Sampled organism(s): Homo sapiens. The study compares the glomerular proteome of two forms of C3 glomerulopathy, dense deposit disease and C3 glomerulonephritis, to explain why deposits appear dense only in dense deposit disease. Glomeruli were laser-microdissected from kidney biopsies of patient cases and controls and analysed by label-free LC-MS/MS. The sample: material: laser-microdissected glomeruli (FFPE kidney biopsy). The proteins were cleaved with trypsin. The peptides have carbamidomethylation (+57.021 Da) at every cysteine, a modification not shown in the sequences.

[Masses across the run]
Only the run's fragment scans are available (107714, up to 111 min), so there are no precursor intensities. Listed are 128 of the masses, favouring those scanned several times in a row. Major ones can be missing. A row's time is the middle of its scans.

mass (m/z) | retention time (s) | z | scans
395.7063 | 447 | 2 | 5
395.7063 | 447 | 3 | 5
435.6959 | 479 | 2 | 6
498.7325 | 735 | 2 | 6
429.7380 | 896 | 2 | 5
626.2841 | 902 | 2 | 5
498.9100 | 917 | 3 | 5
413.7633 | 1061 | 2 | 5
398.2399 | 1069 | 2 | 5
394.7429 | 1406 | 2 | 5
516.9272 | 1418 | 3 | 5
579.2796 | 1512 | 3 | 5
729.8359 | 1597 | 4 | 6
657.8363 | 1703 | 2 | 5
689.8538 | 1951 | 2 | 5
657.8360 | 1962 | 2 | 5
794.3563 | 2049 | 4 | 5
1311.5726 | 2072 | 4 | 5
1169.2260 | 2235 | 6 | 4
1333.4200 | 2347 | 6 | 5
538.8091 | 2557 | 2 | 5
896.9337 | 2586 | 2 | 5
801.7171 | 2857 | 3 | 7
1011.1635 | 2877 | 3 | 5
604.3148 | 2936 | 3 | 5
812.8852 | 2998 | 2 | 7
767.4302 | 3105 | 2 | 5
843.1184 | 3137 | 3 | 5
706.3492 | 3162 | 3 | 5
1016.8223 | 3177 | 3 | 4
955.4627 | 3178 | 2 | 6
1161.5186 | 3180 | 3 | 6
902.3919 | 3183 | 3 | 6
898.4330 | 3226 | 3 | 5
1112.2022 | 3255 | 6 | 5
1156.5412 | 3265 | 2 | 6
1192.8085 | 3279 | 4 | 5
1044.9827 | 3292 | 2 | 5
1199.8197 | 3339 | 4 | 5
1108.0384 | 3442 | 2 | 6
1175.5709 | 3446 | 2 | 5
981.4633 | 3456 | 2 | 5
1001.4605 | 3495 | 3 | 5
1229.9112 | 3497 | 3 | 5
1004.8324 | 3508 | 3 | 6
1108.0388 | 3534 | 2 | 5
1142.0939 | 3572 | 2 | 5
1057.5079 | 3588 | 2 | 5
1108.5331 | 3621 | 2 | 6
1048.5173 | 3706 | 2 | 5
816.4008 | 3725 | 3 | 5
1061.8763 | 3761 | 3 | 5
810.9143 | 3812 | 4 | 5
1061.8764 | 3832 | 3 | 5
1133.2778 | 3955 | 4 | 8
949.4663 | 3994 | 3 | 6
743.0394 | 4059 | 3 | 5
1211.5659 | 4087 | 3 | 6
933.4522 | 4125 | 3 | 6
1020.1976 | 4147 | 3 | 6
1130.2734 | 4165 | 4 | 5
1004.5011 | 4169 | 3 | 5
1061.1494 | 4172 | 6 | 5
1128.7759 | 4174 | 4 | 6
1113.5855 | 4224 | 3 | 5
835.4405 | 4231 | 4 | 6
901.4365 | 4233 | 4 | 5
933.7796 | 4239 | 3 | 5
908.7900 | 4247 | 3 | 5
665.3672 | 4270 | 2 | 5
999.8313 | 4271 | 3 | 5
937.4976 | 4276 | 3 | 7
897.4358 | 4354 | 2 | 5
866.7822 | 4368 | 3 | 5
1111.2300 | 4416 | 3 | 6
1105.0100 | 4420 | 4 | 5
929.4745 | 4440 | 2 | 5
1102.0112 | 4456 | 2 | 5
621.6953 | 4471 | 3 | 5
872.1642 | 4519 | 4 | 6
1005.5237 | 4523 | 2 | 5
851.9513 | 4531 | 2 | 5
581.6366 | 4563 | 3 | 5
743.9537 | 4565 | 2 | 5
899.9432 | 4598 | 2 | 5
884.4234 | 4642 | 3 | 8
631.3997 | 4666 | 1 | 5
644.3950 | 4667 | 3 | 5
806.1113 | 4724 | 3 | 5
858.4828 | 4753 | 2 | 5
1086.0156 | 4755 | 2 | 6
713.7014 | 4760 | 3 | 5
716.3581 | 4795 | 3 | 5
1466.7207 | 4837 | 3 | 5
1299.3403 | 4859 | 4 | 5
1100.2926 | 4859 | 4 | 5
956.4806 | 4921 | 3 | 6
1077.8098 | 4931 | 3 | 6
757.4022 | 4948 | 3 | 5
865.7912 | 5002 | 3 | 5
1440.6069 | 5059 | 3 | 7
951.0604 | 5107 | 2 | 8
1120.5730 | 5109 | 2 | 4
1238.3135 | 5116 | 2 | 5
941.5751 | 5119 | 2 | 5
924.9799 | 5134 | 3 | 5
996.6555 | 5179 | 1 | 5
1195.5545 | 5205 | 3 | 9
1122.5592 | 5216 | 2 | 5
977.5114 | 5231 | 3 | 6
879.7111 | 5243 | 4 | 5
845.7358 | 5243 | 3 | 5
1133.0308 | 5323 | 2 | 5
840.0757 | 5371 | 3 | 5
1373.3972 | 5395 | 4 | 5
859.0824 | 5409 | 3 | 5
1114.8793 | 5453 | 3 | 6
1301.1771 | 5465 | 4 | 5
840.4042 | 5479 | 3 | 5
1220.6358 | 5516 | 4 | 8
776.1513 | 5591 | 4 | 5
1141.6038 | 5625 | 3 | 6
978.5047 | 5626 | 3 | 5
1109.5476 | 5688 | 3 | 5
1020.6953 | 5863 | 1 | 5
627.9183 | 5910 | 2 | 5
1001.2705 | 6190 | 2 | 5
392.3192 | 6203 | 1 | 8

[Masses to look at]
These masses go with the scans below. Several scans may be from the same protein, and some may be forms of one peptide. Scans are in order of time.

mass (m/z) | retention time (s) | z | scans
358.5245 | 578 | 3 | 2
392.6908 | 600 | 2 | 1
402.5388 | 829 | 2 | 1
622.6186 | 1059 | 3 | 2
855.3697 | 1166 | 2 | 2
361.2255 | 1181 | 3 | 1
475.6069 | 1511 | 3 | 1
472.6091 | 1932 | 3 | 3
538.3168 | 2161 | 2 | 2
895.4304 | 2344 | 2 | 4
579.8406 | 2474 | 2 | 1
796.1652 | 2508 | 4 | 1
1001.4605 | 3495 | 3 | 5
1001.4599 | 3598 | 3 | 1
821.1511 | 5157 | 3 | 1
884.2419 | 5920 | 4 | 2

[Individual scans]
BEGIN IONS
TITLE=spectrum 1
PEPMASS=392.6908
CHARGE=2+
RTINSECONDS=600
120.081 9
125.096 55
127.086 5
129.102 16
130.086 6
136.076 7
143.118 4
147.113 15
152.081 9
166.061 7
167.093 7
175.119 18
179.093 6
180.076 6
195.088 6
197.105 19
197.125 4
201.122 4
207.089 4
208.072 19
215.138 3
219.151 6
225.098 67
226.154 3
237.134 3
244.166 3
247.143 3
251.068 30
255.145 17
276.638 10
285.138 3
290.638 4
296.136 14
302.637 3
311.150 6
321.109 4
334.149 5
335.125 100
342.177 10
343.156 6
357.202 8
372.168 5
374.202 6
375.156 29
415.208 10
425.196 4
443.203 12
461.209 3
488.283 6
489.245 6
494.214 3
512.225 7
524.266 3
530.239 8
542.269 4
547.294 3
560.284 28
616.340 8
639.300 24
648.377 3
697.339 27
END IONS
Best candidate: SHAFSHV
Confidence: 99%
Other contenders: none in contention
From: PDZ and LIM domain protein 7 (PDLIM7, Q9NR12)
Identified fragments: 255.145 is y2 +HV | 342.177 is y3 +S | 489.245 is y4 +F | 560.284 is y5 +A | 697.339 is y6 +H | 225.098 is b2 +SH | 296.136 is b3 +A | 443.203 is b4 +F | 530.239 is b5 +S | 334.149 is b6^2 +H | 237.134 is y2-H2O | 542.269 is y5-H2O | 207.089 is b2-H2O | 425.196 is b4-H2O | 512.225 is b5-H2O | 197.105 is a2 | 415.208 is a4 | 372.168 is int. FSH | 120.081 is Imm-F

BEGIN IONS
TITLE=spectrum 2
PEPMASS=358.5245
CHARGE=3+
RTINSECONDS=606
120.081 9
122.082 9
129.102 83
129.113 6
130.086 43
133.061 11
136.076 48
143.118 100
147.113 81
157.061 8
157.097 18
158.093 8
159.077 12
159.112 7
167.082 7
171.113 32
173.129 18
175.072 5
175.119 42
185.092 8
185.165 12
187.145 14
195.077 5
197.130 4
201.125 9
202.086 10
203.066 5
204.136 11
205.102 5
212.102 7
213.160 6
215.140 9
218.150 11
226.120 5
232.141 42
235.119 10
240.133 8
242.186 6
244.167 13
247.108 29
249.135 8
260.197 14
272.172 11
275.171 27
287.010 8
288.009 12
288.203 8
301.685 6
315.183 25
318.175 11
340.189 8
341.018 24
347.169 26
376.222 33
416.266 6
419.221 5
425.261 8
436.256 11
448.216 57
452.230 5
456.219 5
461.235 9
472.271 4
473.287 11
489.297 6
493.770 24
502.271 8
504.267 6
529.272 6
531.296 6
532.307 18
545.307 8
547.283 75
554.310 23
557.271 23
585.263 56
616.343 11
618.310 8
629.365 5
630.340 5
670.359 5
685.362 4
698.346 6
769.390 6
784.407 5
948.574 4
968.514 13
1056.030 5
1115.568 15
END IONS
Best candidate: SDRPELTGAK
Confidence: 99%
Other contenders: none in contention
From: Electron transfer flavoprotein subunit alpha, mitochondrial (ETFA, P13804)
Identified fragments: 147.113 is y1 +K | 218.150 is y2 +A | 275.171 is y3 +G | 376.222 is y4 +T | 489.297 is y5 +L | 436.256 is y8^2 +RPE | 493.770 is y9^2 +D | 203.066 is b2 +SD | 456.219 is b4 +RP | 585.263 is b5 +E | 698.346 is b6 +L | 129.102 is y1-H2O | 130.086 is y1-NH3 | 201.125 is y2-NH3 | 472.271 is y5-NH3 | 968.514 is y9-H2O | 175.072 is a2 | 557.271 is a5 | 340.189 is int. PEL | 129.113 is Imm-R

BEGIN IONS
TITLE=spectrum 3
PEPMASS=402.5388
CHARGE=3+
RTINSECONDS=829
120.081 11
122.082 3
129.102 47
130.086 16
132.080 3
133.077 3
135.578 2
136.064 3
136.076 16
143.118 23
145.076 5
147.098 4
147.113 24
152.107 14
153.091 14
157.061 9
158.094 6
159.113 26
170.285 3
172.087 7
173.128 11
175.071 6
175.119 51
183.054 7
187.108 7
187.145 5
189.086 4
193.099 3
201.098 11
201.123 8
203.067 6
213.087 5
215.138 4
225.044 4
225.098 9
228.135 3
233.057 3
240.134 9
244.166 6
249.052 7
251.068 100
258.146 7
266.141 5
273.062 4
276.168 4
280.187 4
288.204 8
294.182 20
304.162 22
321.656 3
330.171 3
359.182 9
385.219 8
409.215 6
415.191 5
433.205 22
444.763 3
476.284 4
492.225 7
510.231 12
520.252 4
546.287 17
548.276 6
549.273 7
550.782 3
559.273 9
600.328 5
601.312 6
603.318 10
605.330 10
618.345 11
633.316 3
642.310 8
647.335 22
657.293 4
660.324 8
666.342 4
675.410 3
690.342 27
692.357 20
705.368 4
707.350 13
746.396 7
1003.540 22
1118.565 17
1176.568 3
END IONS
Best candidate: SDDK[+14.0157]VTLEER
Confidence: 85%
Other contenders: other (15%)
From: Complement C3 (C3, P01024)
Identified fragments: 175.119 is y1 +R | 304.162 is y2 +E | 433.205 is y3 +E | 546.287 is y4 +L | 647.335 is y5 +T | 746.396 is y6 +V | 444.763 is y7^2 +K[+14.0157] | 1003.540 is y8 +D | 1118.565 is y9 +D | 203.067 is b2 +SD | 559.273 is b5 +DK[+14.0157]V | 660.324 is b6 +T | 158.094 is y1-NH3 | 415.191 is y3-H2O | 550.782 is y9-H2O^2 | 642.310 is b6-H2O | 321.656 is b6-H2O^2 | 175.071 is a2

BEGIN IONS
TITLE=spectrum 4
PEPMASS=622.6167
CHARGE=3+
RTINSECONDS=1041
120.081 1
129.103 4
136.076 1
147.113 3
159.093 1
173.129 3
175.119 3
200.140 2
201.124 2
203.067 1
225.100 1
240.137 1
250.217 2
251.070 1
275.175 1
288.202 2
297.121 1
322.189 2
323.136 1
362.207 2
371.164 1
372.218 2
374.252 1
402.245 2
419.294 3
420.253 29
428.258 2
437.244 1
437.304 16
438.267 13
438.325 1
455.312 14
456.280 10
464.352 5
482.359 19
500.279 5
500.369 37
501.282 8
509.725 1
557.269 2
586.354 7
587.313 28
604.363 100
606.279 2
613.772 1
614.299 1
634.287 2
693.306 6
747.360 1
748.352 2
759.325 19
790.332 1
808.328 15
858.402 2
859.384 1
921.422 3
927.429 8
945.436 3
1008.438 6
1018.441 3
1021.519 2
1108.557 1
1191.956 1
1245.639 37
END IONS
Best candidate: RSPTDSDVSLDSEDSGAK
Confidence: 99%
Other contenders: none in contention
From: Isoform 2 of Synaptopodin (SYNPO, Q8N3V7-2)
Identified fragments: 147.113 is y1 +K | 275.175 is y3 +GA | 362.207 is y4 +S | 606.279 is y6 +ED | 693.306 is y7 +S | 808.328 is y8 +D | 921.422 is y9 +L | 1008.438 is y10 +S | 557.269 is b5 | 759.325 is b7 +SD | 858.402 is b8 +V | 945.436 is b9 +S | 129.103 is y1-H2O | 200.140 is y2-H2O | 201.124 is y2-NH3 | 790.332 is y8-H2O | 371.164 is b7-H2O^2 | 927.429 is b9-H2O

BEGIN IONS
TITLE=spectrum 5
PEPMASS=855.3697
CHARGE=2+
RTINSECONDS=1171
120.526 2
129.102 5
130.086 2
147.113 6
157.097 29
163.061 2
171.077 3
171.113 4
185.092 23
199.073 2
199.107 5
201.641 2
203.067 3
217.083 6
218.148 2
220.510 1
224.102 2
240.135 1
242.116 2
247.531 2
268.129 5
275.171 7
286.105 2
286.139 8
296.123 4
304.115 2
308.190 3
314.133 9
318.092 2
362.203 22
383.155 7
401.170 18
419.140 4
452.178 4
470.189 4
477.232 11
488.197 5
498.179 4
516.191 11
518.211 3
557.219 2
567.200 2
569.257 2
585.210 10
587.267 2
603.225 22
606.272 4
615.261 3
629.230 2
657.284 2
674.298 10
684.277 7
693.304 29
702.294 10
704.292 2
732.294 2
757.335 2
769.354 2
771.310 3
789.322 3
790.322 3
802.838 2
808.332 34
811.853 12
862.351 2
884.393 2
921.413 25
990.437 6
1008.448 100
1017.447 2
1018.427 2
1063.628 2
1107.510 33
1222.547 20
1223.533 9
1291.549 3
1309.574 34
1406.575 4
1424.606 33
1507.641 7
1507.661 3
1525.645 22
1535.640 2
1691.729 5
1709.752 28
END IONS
Compared with scan 4, the neutral mass is about 156.10 Da lighter. Shared peaks include scan 4's y1, y3, y4, y6, y7, y8, y9 and y10. Shifted by that mass: that scan's b5 to 401.170 (b4 here), b7 to 603.225 (b6 here), b8 to 702.294 (b7 here), b9 to 789.322 (b8 here).
Best candidate: SPTDSDVSLDSEDSGAK
Confidence: 99%
Other contenders: none in contention
From: Isoform 2 of Synaptopodin (SYNPO, Q8N3V7-2)
Identified fragments: 147.113 is y1 +K | 218.148 is y2 +A | 275.171 is y3 +G | 362.203 is y4 +S | 477.232 is y5 +D | 606.272 is y6 +E | 693.304 is y7 +S | 808.332 is y8 +D | 921.413 is y9 +L | 1008.448 is y10 +S | 1107.510 is y11 +V | 1222.547 is y12 +D | 1309.574 is y13 +S | 1424.606 is y14 +D | 1525.645 is y15 +T | 811.853 is y16^2 +P | 185.092 is b2 +SP | 286.139 is b3 +T | 401.170 is b4 +D | 488.197 is b5 +S | 603.225 is b6 +D | 702.294 is b7 +V | 789.322 is b8 +S | 1017.447 is b10 +LD | 129.102 is y1-H2O | 130.086 is y1-NH3 | 790.322 is y8-H2O | 990.437 is y10-H2O | 1291.549 is y13-H2O | 1406.575 is y14-H2O | 704.292 is y14-NH3^2 | 1507.641 is y15-H2O | 802.838 is y16-H2O^2 | 268.129 is b3-H2O | 383.155 is b4-H2O | 470.189 is b5-H2O | 585.210 is b6-H2O | 684.277 is b7-H2O | 771.310 is b8-H2O | 884.393 is b9-H2O | 157.097 is a2 | 674.298 is a7 | 171.113 is int. PT-CO | 199.073 is int. TD-H2O | 199.107 is int. PT | 203.067 is int. DS | 217.083 is int. TD | 286.105 is int. TDS-H2O | 296.123 is int. PTD-H2O | 304.115 is int. TDS | 314.133 is int. PTD | 318.092 is int. DSD | 419.140 is int. TDSD | 516.191 is int. PTDSD | 615.261 is int. PTDSDV

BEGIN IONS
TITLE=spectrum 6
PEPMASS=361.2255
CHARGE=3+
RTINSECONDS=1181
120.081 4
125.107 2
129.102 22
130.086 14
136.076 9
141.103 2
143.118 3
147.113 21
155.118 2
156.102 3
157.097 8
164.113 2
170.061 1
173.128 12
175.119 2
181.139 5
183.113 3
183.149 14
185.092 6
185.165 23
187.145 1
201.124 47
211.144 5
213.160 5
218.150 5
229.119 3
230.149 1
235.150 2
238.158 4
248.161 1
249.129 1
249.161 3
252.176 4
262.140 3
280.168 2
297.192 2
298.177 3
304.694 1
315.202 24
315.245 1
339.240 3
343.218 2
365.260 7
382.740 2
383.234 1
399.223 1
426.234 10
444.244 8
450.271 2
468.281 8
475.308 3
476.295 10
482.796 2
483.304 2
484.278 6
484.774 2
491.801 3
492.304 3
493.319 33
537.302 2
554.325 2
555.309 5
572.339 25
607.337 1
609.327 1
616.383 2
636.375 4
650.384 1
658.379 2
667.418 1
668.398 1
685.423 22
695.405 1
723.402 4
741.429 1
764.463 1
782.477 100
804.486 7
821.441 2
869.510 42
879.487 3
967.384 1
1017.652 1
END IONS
Best candidate: VLSPIKEPAK
Confidence: 99%
Other contenders: none in contention
From: Isoform 2 of Synaptopodin (SYNPO, Q8N3V7-2) (or a close relative)
Identified fragments: 147.113 is y1 +K | 218.150 is y2 +A | 315.202 is y3 +P | 444.244 is y4 +E | 572.339 is y5 +K | 685.423 is y6 +I | 343.218 is y6^2 | 782.477 is y7 +P | 869.510 is y8 +S | 491.801 is y9^2 +L | 213.160 is b2 +VL | 468.281 is b9^2 | 129.102 is y1-H2O | 130.086 is y1-NH3 | 201.124 is y2-NH3 | 297.192 is y3-H2O | 298.177 is y3-NH3 | 426.234 is y4-H2O | 554.325 is y5-H2O | 555.309 is y5-NH3 | 667.418 is y6-H2O | 668.398 is y6-NH3 | 764.463 is y7-H2O | 382.740 is y7-H2O^2 | 482.796 is y9-H2O^2 | 185.165 is a2 | 157.097 is int. SP-CO | 183.149 is int. PI-CO | 185.092 is int. SP | 211.144 is int. PI | 339.240 is int. PIK | 636.375 is int. PIKEPA | 492.304 is y9^2 isotope

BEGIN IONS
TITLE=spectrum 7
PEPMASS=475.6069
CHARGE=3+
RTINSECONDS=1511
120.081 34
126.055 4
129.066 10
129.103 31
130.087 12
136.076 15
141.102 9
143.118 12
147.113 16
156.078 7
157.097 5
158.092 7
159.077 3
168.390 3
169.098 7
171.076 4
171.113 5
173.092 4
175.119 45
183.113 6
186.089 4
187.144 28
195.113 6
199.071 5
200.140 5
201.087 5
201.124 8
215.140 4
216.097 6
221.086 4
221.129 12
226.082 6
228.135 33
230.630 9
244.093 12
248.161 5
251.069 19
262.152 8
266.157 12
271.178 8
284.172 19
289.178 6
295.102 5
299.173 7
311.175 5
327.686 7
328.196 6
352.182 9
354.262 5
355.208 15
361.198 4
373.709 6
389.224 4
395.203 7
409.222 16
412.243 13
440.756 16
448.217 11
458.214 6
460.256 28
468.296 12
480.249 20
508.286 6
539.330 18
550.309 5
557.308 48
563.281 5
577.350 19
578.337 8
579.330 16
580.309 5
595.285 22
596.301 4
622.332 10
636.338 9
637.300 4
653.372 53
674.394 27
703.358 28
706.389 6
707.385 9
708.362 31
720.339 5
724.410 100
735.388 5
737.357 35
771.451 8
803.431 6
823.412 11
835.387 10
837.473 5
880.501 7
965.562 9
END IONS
Best candidate: no peptide assigned

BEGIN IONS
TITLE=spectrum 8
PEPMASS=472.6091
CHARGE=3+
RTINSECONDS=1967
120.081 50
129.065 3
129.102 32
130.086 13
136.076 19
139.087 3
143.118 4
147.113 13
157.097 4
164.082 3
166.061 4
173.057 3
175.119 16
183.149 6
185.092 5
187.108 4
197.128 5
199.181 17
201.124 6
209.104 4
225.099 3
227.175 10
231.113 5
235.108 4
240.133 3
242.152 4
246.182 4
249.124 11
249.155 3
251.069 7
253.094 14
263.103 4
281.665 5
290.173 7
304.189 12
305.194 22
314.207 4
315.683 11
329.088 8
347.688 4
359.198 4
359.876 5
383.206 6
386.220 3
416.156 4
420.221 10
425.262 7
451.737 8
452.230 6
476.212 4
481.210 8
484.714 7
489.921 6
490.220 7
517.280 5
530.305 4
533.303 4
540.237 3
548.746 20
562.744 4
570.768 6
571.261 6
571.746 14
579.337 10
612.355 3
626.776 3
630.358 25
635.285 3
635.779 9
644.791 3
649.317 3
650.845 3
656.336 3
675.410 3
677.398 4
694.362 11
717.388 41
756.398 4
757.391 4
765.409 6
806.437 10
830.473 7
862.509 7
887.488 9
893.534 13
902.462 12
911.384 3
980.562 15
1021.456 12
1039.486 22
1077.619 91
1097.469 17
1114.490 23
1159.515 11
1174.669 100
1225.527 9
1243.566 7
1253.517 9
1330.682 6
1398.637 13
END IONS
Best candidate: GALPPSPALPRPSR
Confidence: 99%
Other contenders: none in contention
From: Isoform 2 of Synaptopodin (SYNPO, Q8N3V7-2) (or a close relative)
Identified fragments: 175.119 is y1 +R | 359.198 is y3 +PS | 612.355 is y5 +PR | 893.534 is y8 +PAL | 980.562 is y9 +S | 1077.619 is y10 +P | 1174.669 is y11 +P | 129.065 is b2 +GA | 242.152 is b3 +L | 249.155 is y4-H2O^2 | 530.305 is y10-H2O^2

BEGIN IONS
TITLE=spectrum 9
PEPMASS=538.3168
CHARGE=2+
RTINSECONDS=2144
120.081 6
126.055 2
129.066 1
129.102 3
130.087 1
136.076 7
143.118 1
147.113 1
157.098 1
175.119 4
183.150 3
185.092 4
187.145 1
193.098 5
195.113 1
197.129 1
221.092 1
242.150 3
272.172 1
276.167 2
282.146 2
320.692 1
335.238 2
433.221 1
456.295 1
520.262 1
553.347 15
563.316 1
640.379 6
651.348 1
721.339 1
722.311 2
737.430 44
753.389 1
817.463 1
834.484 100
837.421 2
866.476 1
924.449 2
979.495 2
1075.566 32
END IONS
Compared with scan 8, the neutral mass is about 340.19 Da lighter. The peaks in common include that scan's b2, b3 and y1. Shifted by that mass: that scan's y5 to 272.172 (y2 here), y8 to 553.347 (y5 here), y9 to 640.379 (y6 here), y10 to 737.430 (y7 here), y11 to 834.484 (y8 here).
Best candidate: GALPPSPALPR
Confidence: 99%
Other contenders: none in contention
From: Isoform 2 of Synaptopodin (SYNPO, Q8N3V7-2) (or a close relative)
Identified fragments: 175.119 is y1 +R | 272.172 is y2 +P | 456.295 is y4 +AL | 553.347 is y5 +P | 640.379 is y6 +S | 320.692 is y6^2 | 737.430 is y7 +P | 834.484 is y8 +P | 129.066 is b2 +GA | 242.150 is b3 +L | 817.463 is y8-NH3 | 157.098 is int. PS-CO | 185.092 is int. PS | 195.113 is int. PP | 282.146 is int. PPS | 563.316 is int. PPSPAL

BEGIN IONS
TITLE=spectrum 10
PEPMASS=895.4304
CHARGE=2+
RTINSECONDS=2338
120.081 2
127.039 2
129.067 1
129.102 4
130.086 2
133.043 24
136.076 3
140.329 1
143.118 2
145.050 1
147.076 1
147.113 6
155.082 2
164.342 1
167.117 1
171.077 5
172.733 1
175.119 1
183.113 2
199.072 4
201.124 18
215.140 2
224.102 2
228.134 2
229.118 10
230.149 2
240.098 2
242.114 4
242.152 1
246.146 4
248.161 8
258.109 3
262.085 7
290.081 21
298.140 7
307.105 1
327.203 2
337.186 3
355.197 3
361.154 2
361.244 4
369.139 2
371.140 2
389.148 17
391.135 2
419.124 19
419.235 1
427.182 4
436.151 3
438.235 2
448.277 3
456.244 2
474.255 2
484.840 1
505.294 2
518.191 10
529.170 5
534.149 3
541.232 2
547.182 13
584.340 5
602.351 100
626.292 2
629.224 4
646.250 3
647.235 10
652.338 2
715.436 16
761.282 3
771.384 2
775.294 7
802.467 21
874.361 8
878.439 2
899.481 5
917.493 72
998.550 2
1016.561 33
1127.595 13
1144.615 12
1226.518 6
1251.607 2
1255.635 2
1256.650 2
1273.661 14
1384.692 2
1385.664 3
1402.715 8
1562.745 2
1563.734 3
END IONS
Best candidate: DICEEQVNSLPGSITK
Confidence: 90%
Other contenders: none in contention
From: Complement C3 (C3, P01024)
Identified fragments: 147.113 is y1 +K | 248.161 is y2 +T | 361.244 is y3 +I | 448.277 is y4 +S | 505.294 is y5 +G | 602.351 is y6 +P | 715.436 is y7 +L | 802.467 is y8 +S | 229.118 is b2 +DI | 389.148 is b3 +C | 518.191 is b4 +E | 647.235 is b5 +E | 775.294 is b6 +Q | 874.361 is b7 +V | 129.102 is y1-H2O | 130.086 is y1-NH3 | 230.149 is y2-H2O | 584.340 is y6-H2O | 899.481 is y9-NH3 | 998.550 is y10-NH3 | 1384.692 is y13-NH3 | 371.140 is b3-H2O | 629.224 is b5-H2O | 201.124 is a2 | 361.154 is a3 | 155.082 is int. PG | 215.140 is int. IT | 224.102 is int. PGS-H2O | 228.134 is int. QV | 240.098 is int. EQ-H2O | 242.114 is int. PGS | 258.109 is int. EQ | 262.085 is int. CE-CO | 290.081 is int. CE | 355.197 is int. SLPG | 419.124 is int. CEE | 456.244 is int. PGSIT | 547.182 is int. CEEQ | 133.043 is Imm-C(cam)

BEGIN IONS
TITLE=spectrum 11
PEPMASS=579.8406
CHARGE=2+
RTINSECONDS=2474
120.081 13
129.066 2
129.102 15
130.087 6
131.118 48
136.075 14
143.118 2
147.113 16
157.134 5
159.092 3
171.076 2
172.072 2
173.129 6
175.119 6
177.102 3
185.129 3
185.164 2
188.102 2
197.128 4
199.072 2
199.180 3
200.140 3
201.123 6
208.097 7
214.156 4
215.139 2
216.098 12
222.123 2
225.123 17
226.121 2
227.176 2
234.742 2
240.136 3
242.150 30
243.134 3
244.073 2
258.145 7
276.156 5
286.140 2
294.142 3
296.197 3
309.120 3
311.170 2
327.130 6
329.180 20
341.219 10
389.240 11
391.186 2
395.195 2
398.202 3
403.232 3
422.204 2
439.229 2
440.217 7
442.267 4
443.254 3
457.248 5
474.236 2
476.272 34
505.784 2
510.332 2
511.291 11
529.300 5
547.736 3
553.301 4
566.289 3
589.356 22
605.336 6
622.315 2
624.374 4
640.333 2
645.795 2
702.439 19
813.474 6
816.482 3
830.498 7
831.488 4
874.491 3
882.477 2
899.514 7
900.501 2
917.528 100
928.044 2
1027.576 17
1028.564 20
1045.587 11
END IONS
Best candidate: LQSQLLSLEK
Confidence: 85%
Other contenders: LQSQLLSIEK (15%)
The sequence fits with Ile and with Leu.
From: Dynamin-2 (DNM2, P50570) (or a close relative)
Identified fragments (best match): 147.113 is y1 +K | 276.156 is y2 +E | 389.240 is y3 +L | 476.272 is y4 +S | 589.356 is y5 +L | 702.439 is y6 +L | 830.498 is y7 +Q | 917.528 is y8 +S | 1045.587 is y9 +Q | 242.150 is b2 +LQ | 329.180 is b3 +S | 129.102 is y1-H2O | 130.087 is y1-NH3 | 258.145 is y2-H2O | 813.474 is y7-NH3 | 899.514 is y8-H2O | 900.501 is y8-NH3 | 1027.576 is y9-H2O | 1028.564 is y9-NH3 | 225.123 is b2-NH3 | 311.170 is b3-H2O | 439.229 is b4-H2O | 440.217 is b4-NH3 | 553.301 is b5-NH3 | 214.156 is a2 | 173.129 is int. LS-CO | 188.102 is int. QS-CO | 199.180 is int. LL-CO | 201.123 is int. LS | 215.139 is int. LE-CO | 216.098 is int. QS | 227.176 is int. LL | 243.134 is int. LE | 442.267 is int. SQLL

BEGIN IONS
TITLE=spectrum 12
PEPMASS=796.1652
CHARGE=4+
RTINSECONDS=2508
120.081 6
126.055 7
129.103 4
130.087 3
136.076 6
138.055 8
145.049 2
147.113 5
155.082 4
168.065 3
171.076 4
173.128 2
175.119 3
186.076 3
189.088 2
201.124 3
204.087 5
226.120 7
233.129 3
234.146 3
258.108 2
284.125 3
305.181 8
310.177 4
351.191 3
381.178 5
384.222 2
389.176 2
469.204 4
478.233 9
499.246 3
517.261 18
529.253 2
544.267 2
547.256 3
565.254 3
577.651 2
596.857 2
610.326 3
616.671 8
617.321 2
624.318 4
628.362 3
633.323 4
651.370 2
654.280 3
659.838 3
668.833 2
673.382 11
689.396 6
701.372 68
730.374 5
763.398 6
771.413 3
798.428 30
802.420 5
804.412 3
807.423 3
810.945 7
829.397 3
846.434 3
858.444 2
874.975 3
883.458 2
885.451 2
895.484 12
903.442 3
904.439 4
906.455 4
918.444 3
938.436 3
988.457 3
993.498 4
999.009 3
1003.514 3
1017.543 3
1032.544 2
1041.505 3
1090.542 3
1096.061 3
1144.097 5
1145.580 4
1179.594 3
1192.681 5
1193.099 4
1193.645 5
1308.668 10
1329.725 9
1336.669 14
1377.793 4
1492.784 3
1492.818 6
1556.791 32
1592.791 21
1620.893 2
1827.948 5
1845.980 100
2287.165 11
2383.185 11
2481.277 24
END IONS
Best candidate: TARPFGAPPPADSAPQQN[+0.9840]GQPLRPLVPDASK
Confidence: 90%
Other contenders: none in contention
From: PDZ and LIM domain protein 7 (PDLIM7, Q9NR12)
Identified fragments: 147.113 is y1 +K | 234.146 is y2 +S | 305.181 is y3 +A | 517.261 is y5 +PD | 596.857 is y11^2 | 1377.793 is y13 +GQ | 689.396 is y13^2 | 1492.818 is y14 +N[+0.9840] | 1620.893 is y15 +Q | 810.945 is y15^2 | 874.975 is y16^2 +Q | 1845.980 is y17 +P | 2287.165 is y22 | 1144.097 is y22^2 | 2481.277 is y24 +PP | 701.372 is b7 | 351.191 is b7^2 | 798.428 is b8 +P | 895.484 is b9 +P | 633.323 is b13^2 | 1336.669 is b14 +A | 668.833 is b14^2 | 129.103 is y1-H2O | 130.087 is y1-NH3 | 499.246 is y5-H2O | 802.420 is y15-NH3^2 | 1827.948 is y17-H2O | 155.082 is b2-H2O | 624.318 is b13-H2O^2 | 659.838 is b14-H2O^2 | 673.382 is a7 | 1308.668 is a14 | 226.120 is int. PQ | 284.125 is int. PAD | 381.178 is int. PPAD | 469.204 is int. PQQN[+0.9840] | 478.233 is int. PPPAD | 120.081 is Imm-F

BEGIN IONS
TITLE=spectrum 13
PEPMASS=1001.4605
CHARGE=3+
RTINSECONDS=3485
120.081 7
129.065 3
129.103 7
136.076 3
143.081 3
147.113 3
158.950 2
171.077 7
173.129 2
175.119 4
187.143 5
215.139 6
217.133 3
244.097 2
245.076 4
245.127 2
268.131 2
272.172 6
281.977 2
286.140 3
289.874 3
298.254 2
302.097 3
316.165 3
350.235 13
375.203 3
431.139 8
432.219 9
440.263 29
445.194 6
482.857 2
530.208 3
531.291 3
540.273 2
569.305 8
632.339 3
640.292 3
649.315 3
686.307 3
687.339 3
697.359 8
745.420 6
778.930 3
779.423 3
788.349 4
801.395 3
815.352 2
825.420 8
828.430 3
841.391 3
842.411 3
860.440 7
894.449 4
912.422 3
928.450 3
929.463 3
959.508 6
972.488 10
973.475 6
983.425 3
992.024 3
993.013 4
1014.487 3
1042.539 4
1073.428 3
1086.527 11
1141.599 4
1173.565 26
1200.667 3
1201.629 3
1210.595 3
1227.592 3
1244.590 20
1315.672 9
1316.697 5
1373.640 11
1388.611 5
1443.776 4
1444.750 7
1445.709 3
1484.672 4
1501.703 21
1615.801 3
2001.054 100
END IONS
Best candidate: DQ[+0.9840]GEVGVEEEPFALGAEASNFQQEPAPR
Confidence: 95%
Other contenders: none in contention
From: Isoform 2 of Synaptopodin (SYNPO, Q8N3V7-2) (or a close relative)
Identified fragments: 175.119 is y1 +R | 272.172 is y2 +P | 440.263 is y4 +PA | 569.305 is y5 +E | 697.359 is y6 +Q | 825.420 is y7 +Q | 972.488 is y8 +F | 1086.527 is y9 +N | 1173.565 is y10 +S | 1244.590 is y11 +A | 1373.640 is y12 +E | 687.339 is y12^2 | 1501.703 is y14 +GA | 245.076 is b2 +DQ[+0.9840] | 302.097 is b3 +G | 431.139 is b4 +E | 530.208 is b5 +V | 686.307 is b7 +GV | 815.352 is b8 +E | 1073.428 is b10 +EE | 1388.611 is b13 +PFA | 1227.592 is y11-NH3 | 268.131 is int. GEV-H2O | 286.140 is int. GEV | 316.165 is int. PFA | 120.081 is Imm-F

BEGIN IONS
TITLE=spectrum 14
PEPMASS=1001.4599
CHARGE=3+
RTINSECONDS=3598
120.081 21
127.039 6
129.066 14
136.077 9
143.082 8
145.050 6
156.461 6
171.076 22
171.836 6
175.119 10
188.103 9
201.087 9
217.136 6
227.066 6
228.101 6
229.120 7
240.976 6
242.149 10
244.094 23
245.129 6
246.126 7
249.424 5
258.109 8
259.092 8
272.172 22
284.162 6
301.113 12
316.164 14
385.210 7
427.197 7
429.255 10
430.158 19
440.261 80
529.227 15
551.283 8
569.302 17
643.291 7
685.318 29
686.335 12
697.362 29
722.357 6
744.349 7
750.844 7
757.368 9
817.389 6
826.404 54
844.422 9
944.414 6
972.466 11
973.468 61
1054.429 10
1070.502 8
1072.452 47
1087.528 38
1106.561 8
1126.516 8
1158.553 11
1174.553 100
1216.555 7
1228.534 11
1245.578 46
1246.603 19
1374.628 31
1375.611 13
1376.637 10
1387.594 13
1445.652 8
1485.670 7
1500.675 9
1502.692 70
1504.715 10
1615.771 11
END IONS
Same precursor as scan 13, but 2 min later. A modification may sit on another residue here, which would move the fragments between the two sites. Recurring here: scan 13's y1, y2, y4, y5 and y6.
Best candidate: DQGEVGVEEEPFALGAEASNFQ[+0.9840]QEPAPR
Confidence: 98%
Other contenders: none in contention
From: Isoform 2 of Synaptopodin (SYNPO, Q8N3V7-2) (or a close relative)
Identified fragments: 175.119 is y1 +R | 272.172 is y2 +P | 440.261 is y4 +PA | 569.302 is y5 +E | 697.362 is y6 +Q | 826.404 is y7 +Q[+0.9840] | 973.468 is y8 +F | 1087.528 is y9 +N | 1174.553 is y10 +S | 1245.578 is y11 +A | 1374.628 is y12 +E | 1445.652 is y13 +A | 1502.692 is y14 +G | 1615.771 is y15 +L | 244.094 is b2 +DQ | 301.113 is b3 +G | 430.158 is b4 +E | 529.227 is b5 +V | 685.318 is b7 +GV | 1072.452 is b10 +EEE | 1387.594 is b13 +PFA | 1500.675 is b14 +L | 551.283 is y5-H2O | 1070.502 is y9-NH3 | 1485.670 is y14-NH3 | 227.066 is b2-NH3 | 1054.429 is b10-H2O | 129.066 is int. GA | 201.087 is int. AE | 217.136 is int. PF-CO | 229.120 is int. EV | 242.149 is int. ALG | 245.129 is int. PF | 258.109 is int. Q[+0.9840]Q | 259.092 is int. EE | 316.164 is int. PFA | 385.210 is int. EVGV | 120.081 is Imm-F

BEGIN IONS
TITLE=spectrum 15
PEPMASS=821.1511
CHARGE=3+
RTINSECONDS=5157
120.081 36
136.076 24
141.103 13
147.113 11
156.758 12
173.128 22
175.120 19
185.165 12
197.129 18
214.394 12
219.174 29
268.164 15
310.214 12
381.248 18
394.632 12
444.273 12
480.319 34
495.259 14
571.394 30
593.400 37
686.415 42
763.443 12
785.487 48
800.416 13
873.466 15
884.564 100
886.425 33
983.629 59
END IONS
Best candidate: APVIVIPQSSISTNAVVVDLGLIR
Confidence: 90%
Other contenders: none in contention
From: Intermembrane lipid transfer protein VPS13C (VPS13C, Q709C8)
Identified fragments: 175.120 is y1 +R | 571.394 is y5 | 686.415 is y6 +D | 785.487 is y7 +V | 884.564 is y8 +V | 983.629 is y9 +V | 268.164 is b3 +APV | 381.248 is b4 +I | 480.319 is b5 +V | 593.400 is b6 +I | 141.103 is a2 | 197.129 is int. PV | 310.214 is int. PVI

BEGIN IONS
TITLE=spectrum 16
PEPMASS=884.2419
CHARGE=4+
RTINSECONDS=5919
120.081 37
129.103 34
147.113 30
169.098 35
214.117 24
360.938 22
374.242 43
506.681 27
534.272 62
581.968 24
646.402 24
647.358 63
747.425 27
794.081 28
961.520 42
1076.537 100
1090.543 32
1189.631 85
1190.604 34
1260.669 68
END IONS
Best candidate: APSTWLTAYVVKVFSLAVNLIAIDSQVLCGAVK
Confidence: 90%
Other contenders: none in contention
From: Complement C3 (C3, P01024)
Identified fragments: 147.113 is y1 +K | 374.242 is y4 +GAV | 534.272 is y5 +C | 647.358 is y6 +L | 961.520 is y9 +SQV | 1076.537 is y10 +D | 1260.669 is y12 +AI | 169.098 is b2 +AP | 1189.631 is b11 | 129.103 is y1-H2O | 120.081 is Imm-F

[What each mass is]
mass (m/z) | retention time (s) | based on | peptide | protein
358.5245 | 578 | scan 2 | SDRPELTGAK | ETFA
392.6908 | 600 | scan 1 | SHAFSHV | PDLIM7
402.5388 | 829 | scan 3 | SDDK[+14.0157]VTLEER | C3
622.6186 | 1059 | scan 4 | RSPTDSDVSLDSEDSGAK | SYNPO
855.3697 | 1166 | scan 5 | SPTDSDVSLDSEDSGAK | SYNPO
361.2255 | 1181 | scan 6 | VLSPIKEPAK | SYNPO (or a close relative)
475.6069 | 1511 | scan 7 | unknown | -
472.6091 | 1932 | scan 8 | GALPPSPALPRPSR | SYNPO (or a close relative)
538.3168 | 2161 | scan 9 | GALPPSPALPR | SYNPO (or a close relative)
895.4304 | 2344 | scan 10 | DICEEQVNSLPGSITK | C3
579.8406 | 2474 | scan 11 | LQSQLLSLEK | DNM2 (or a close relative)
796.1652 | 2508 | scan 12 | TARPFGAPPPADSAPQQN[+0.9840]GQPLRPLVPDASK | PDLIM7
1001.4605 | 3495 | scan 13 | DQ[+0.9840]GEVGVEEEPFALGAEASNFQQEPAPR | SYNPO (or a close relative)
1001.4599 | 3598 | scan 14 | DQGEVGVEEEPFALGAEASNFQ[+0.9840]QEPAPR | SYNPO (or a close relative)
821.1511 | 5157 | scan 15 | APVIVIPQSSISTNAVVVDLGLIR | VPS13C
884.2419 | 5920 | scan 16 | APSTWLTAYVVKVFSLAVNLIAIDSQVLCGAVK | C3

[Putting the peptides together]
- Scans 1 and 12: 2 peptides of PDZ and LIM domain protein 7 (PDLIM7, Q9NR12). These scans cover residues 115-145 and 451-457 of its 457 residues.
- Scans 3, 10 and 16: 3 peptides of Complement C3 (C3, P01024). These scans cover residues 1073-1105, 1156-1171 and 1523-1532 of its 1663 residues.
- Scans 4, 5, 6, 8, 9, 13 and 14: 6 peptides of Isoform 2 of Synaptopodin (SYNPO, Q8N3V7-2). These scans cover residues 410-437, 573-582, 605-618 and 853-870 of its 903 residues. 4 of the peptides could also come from a close relative.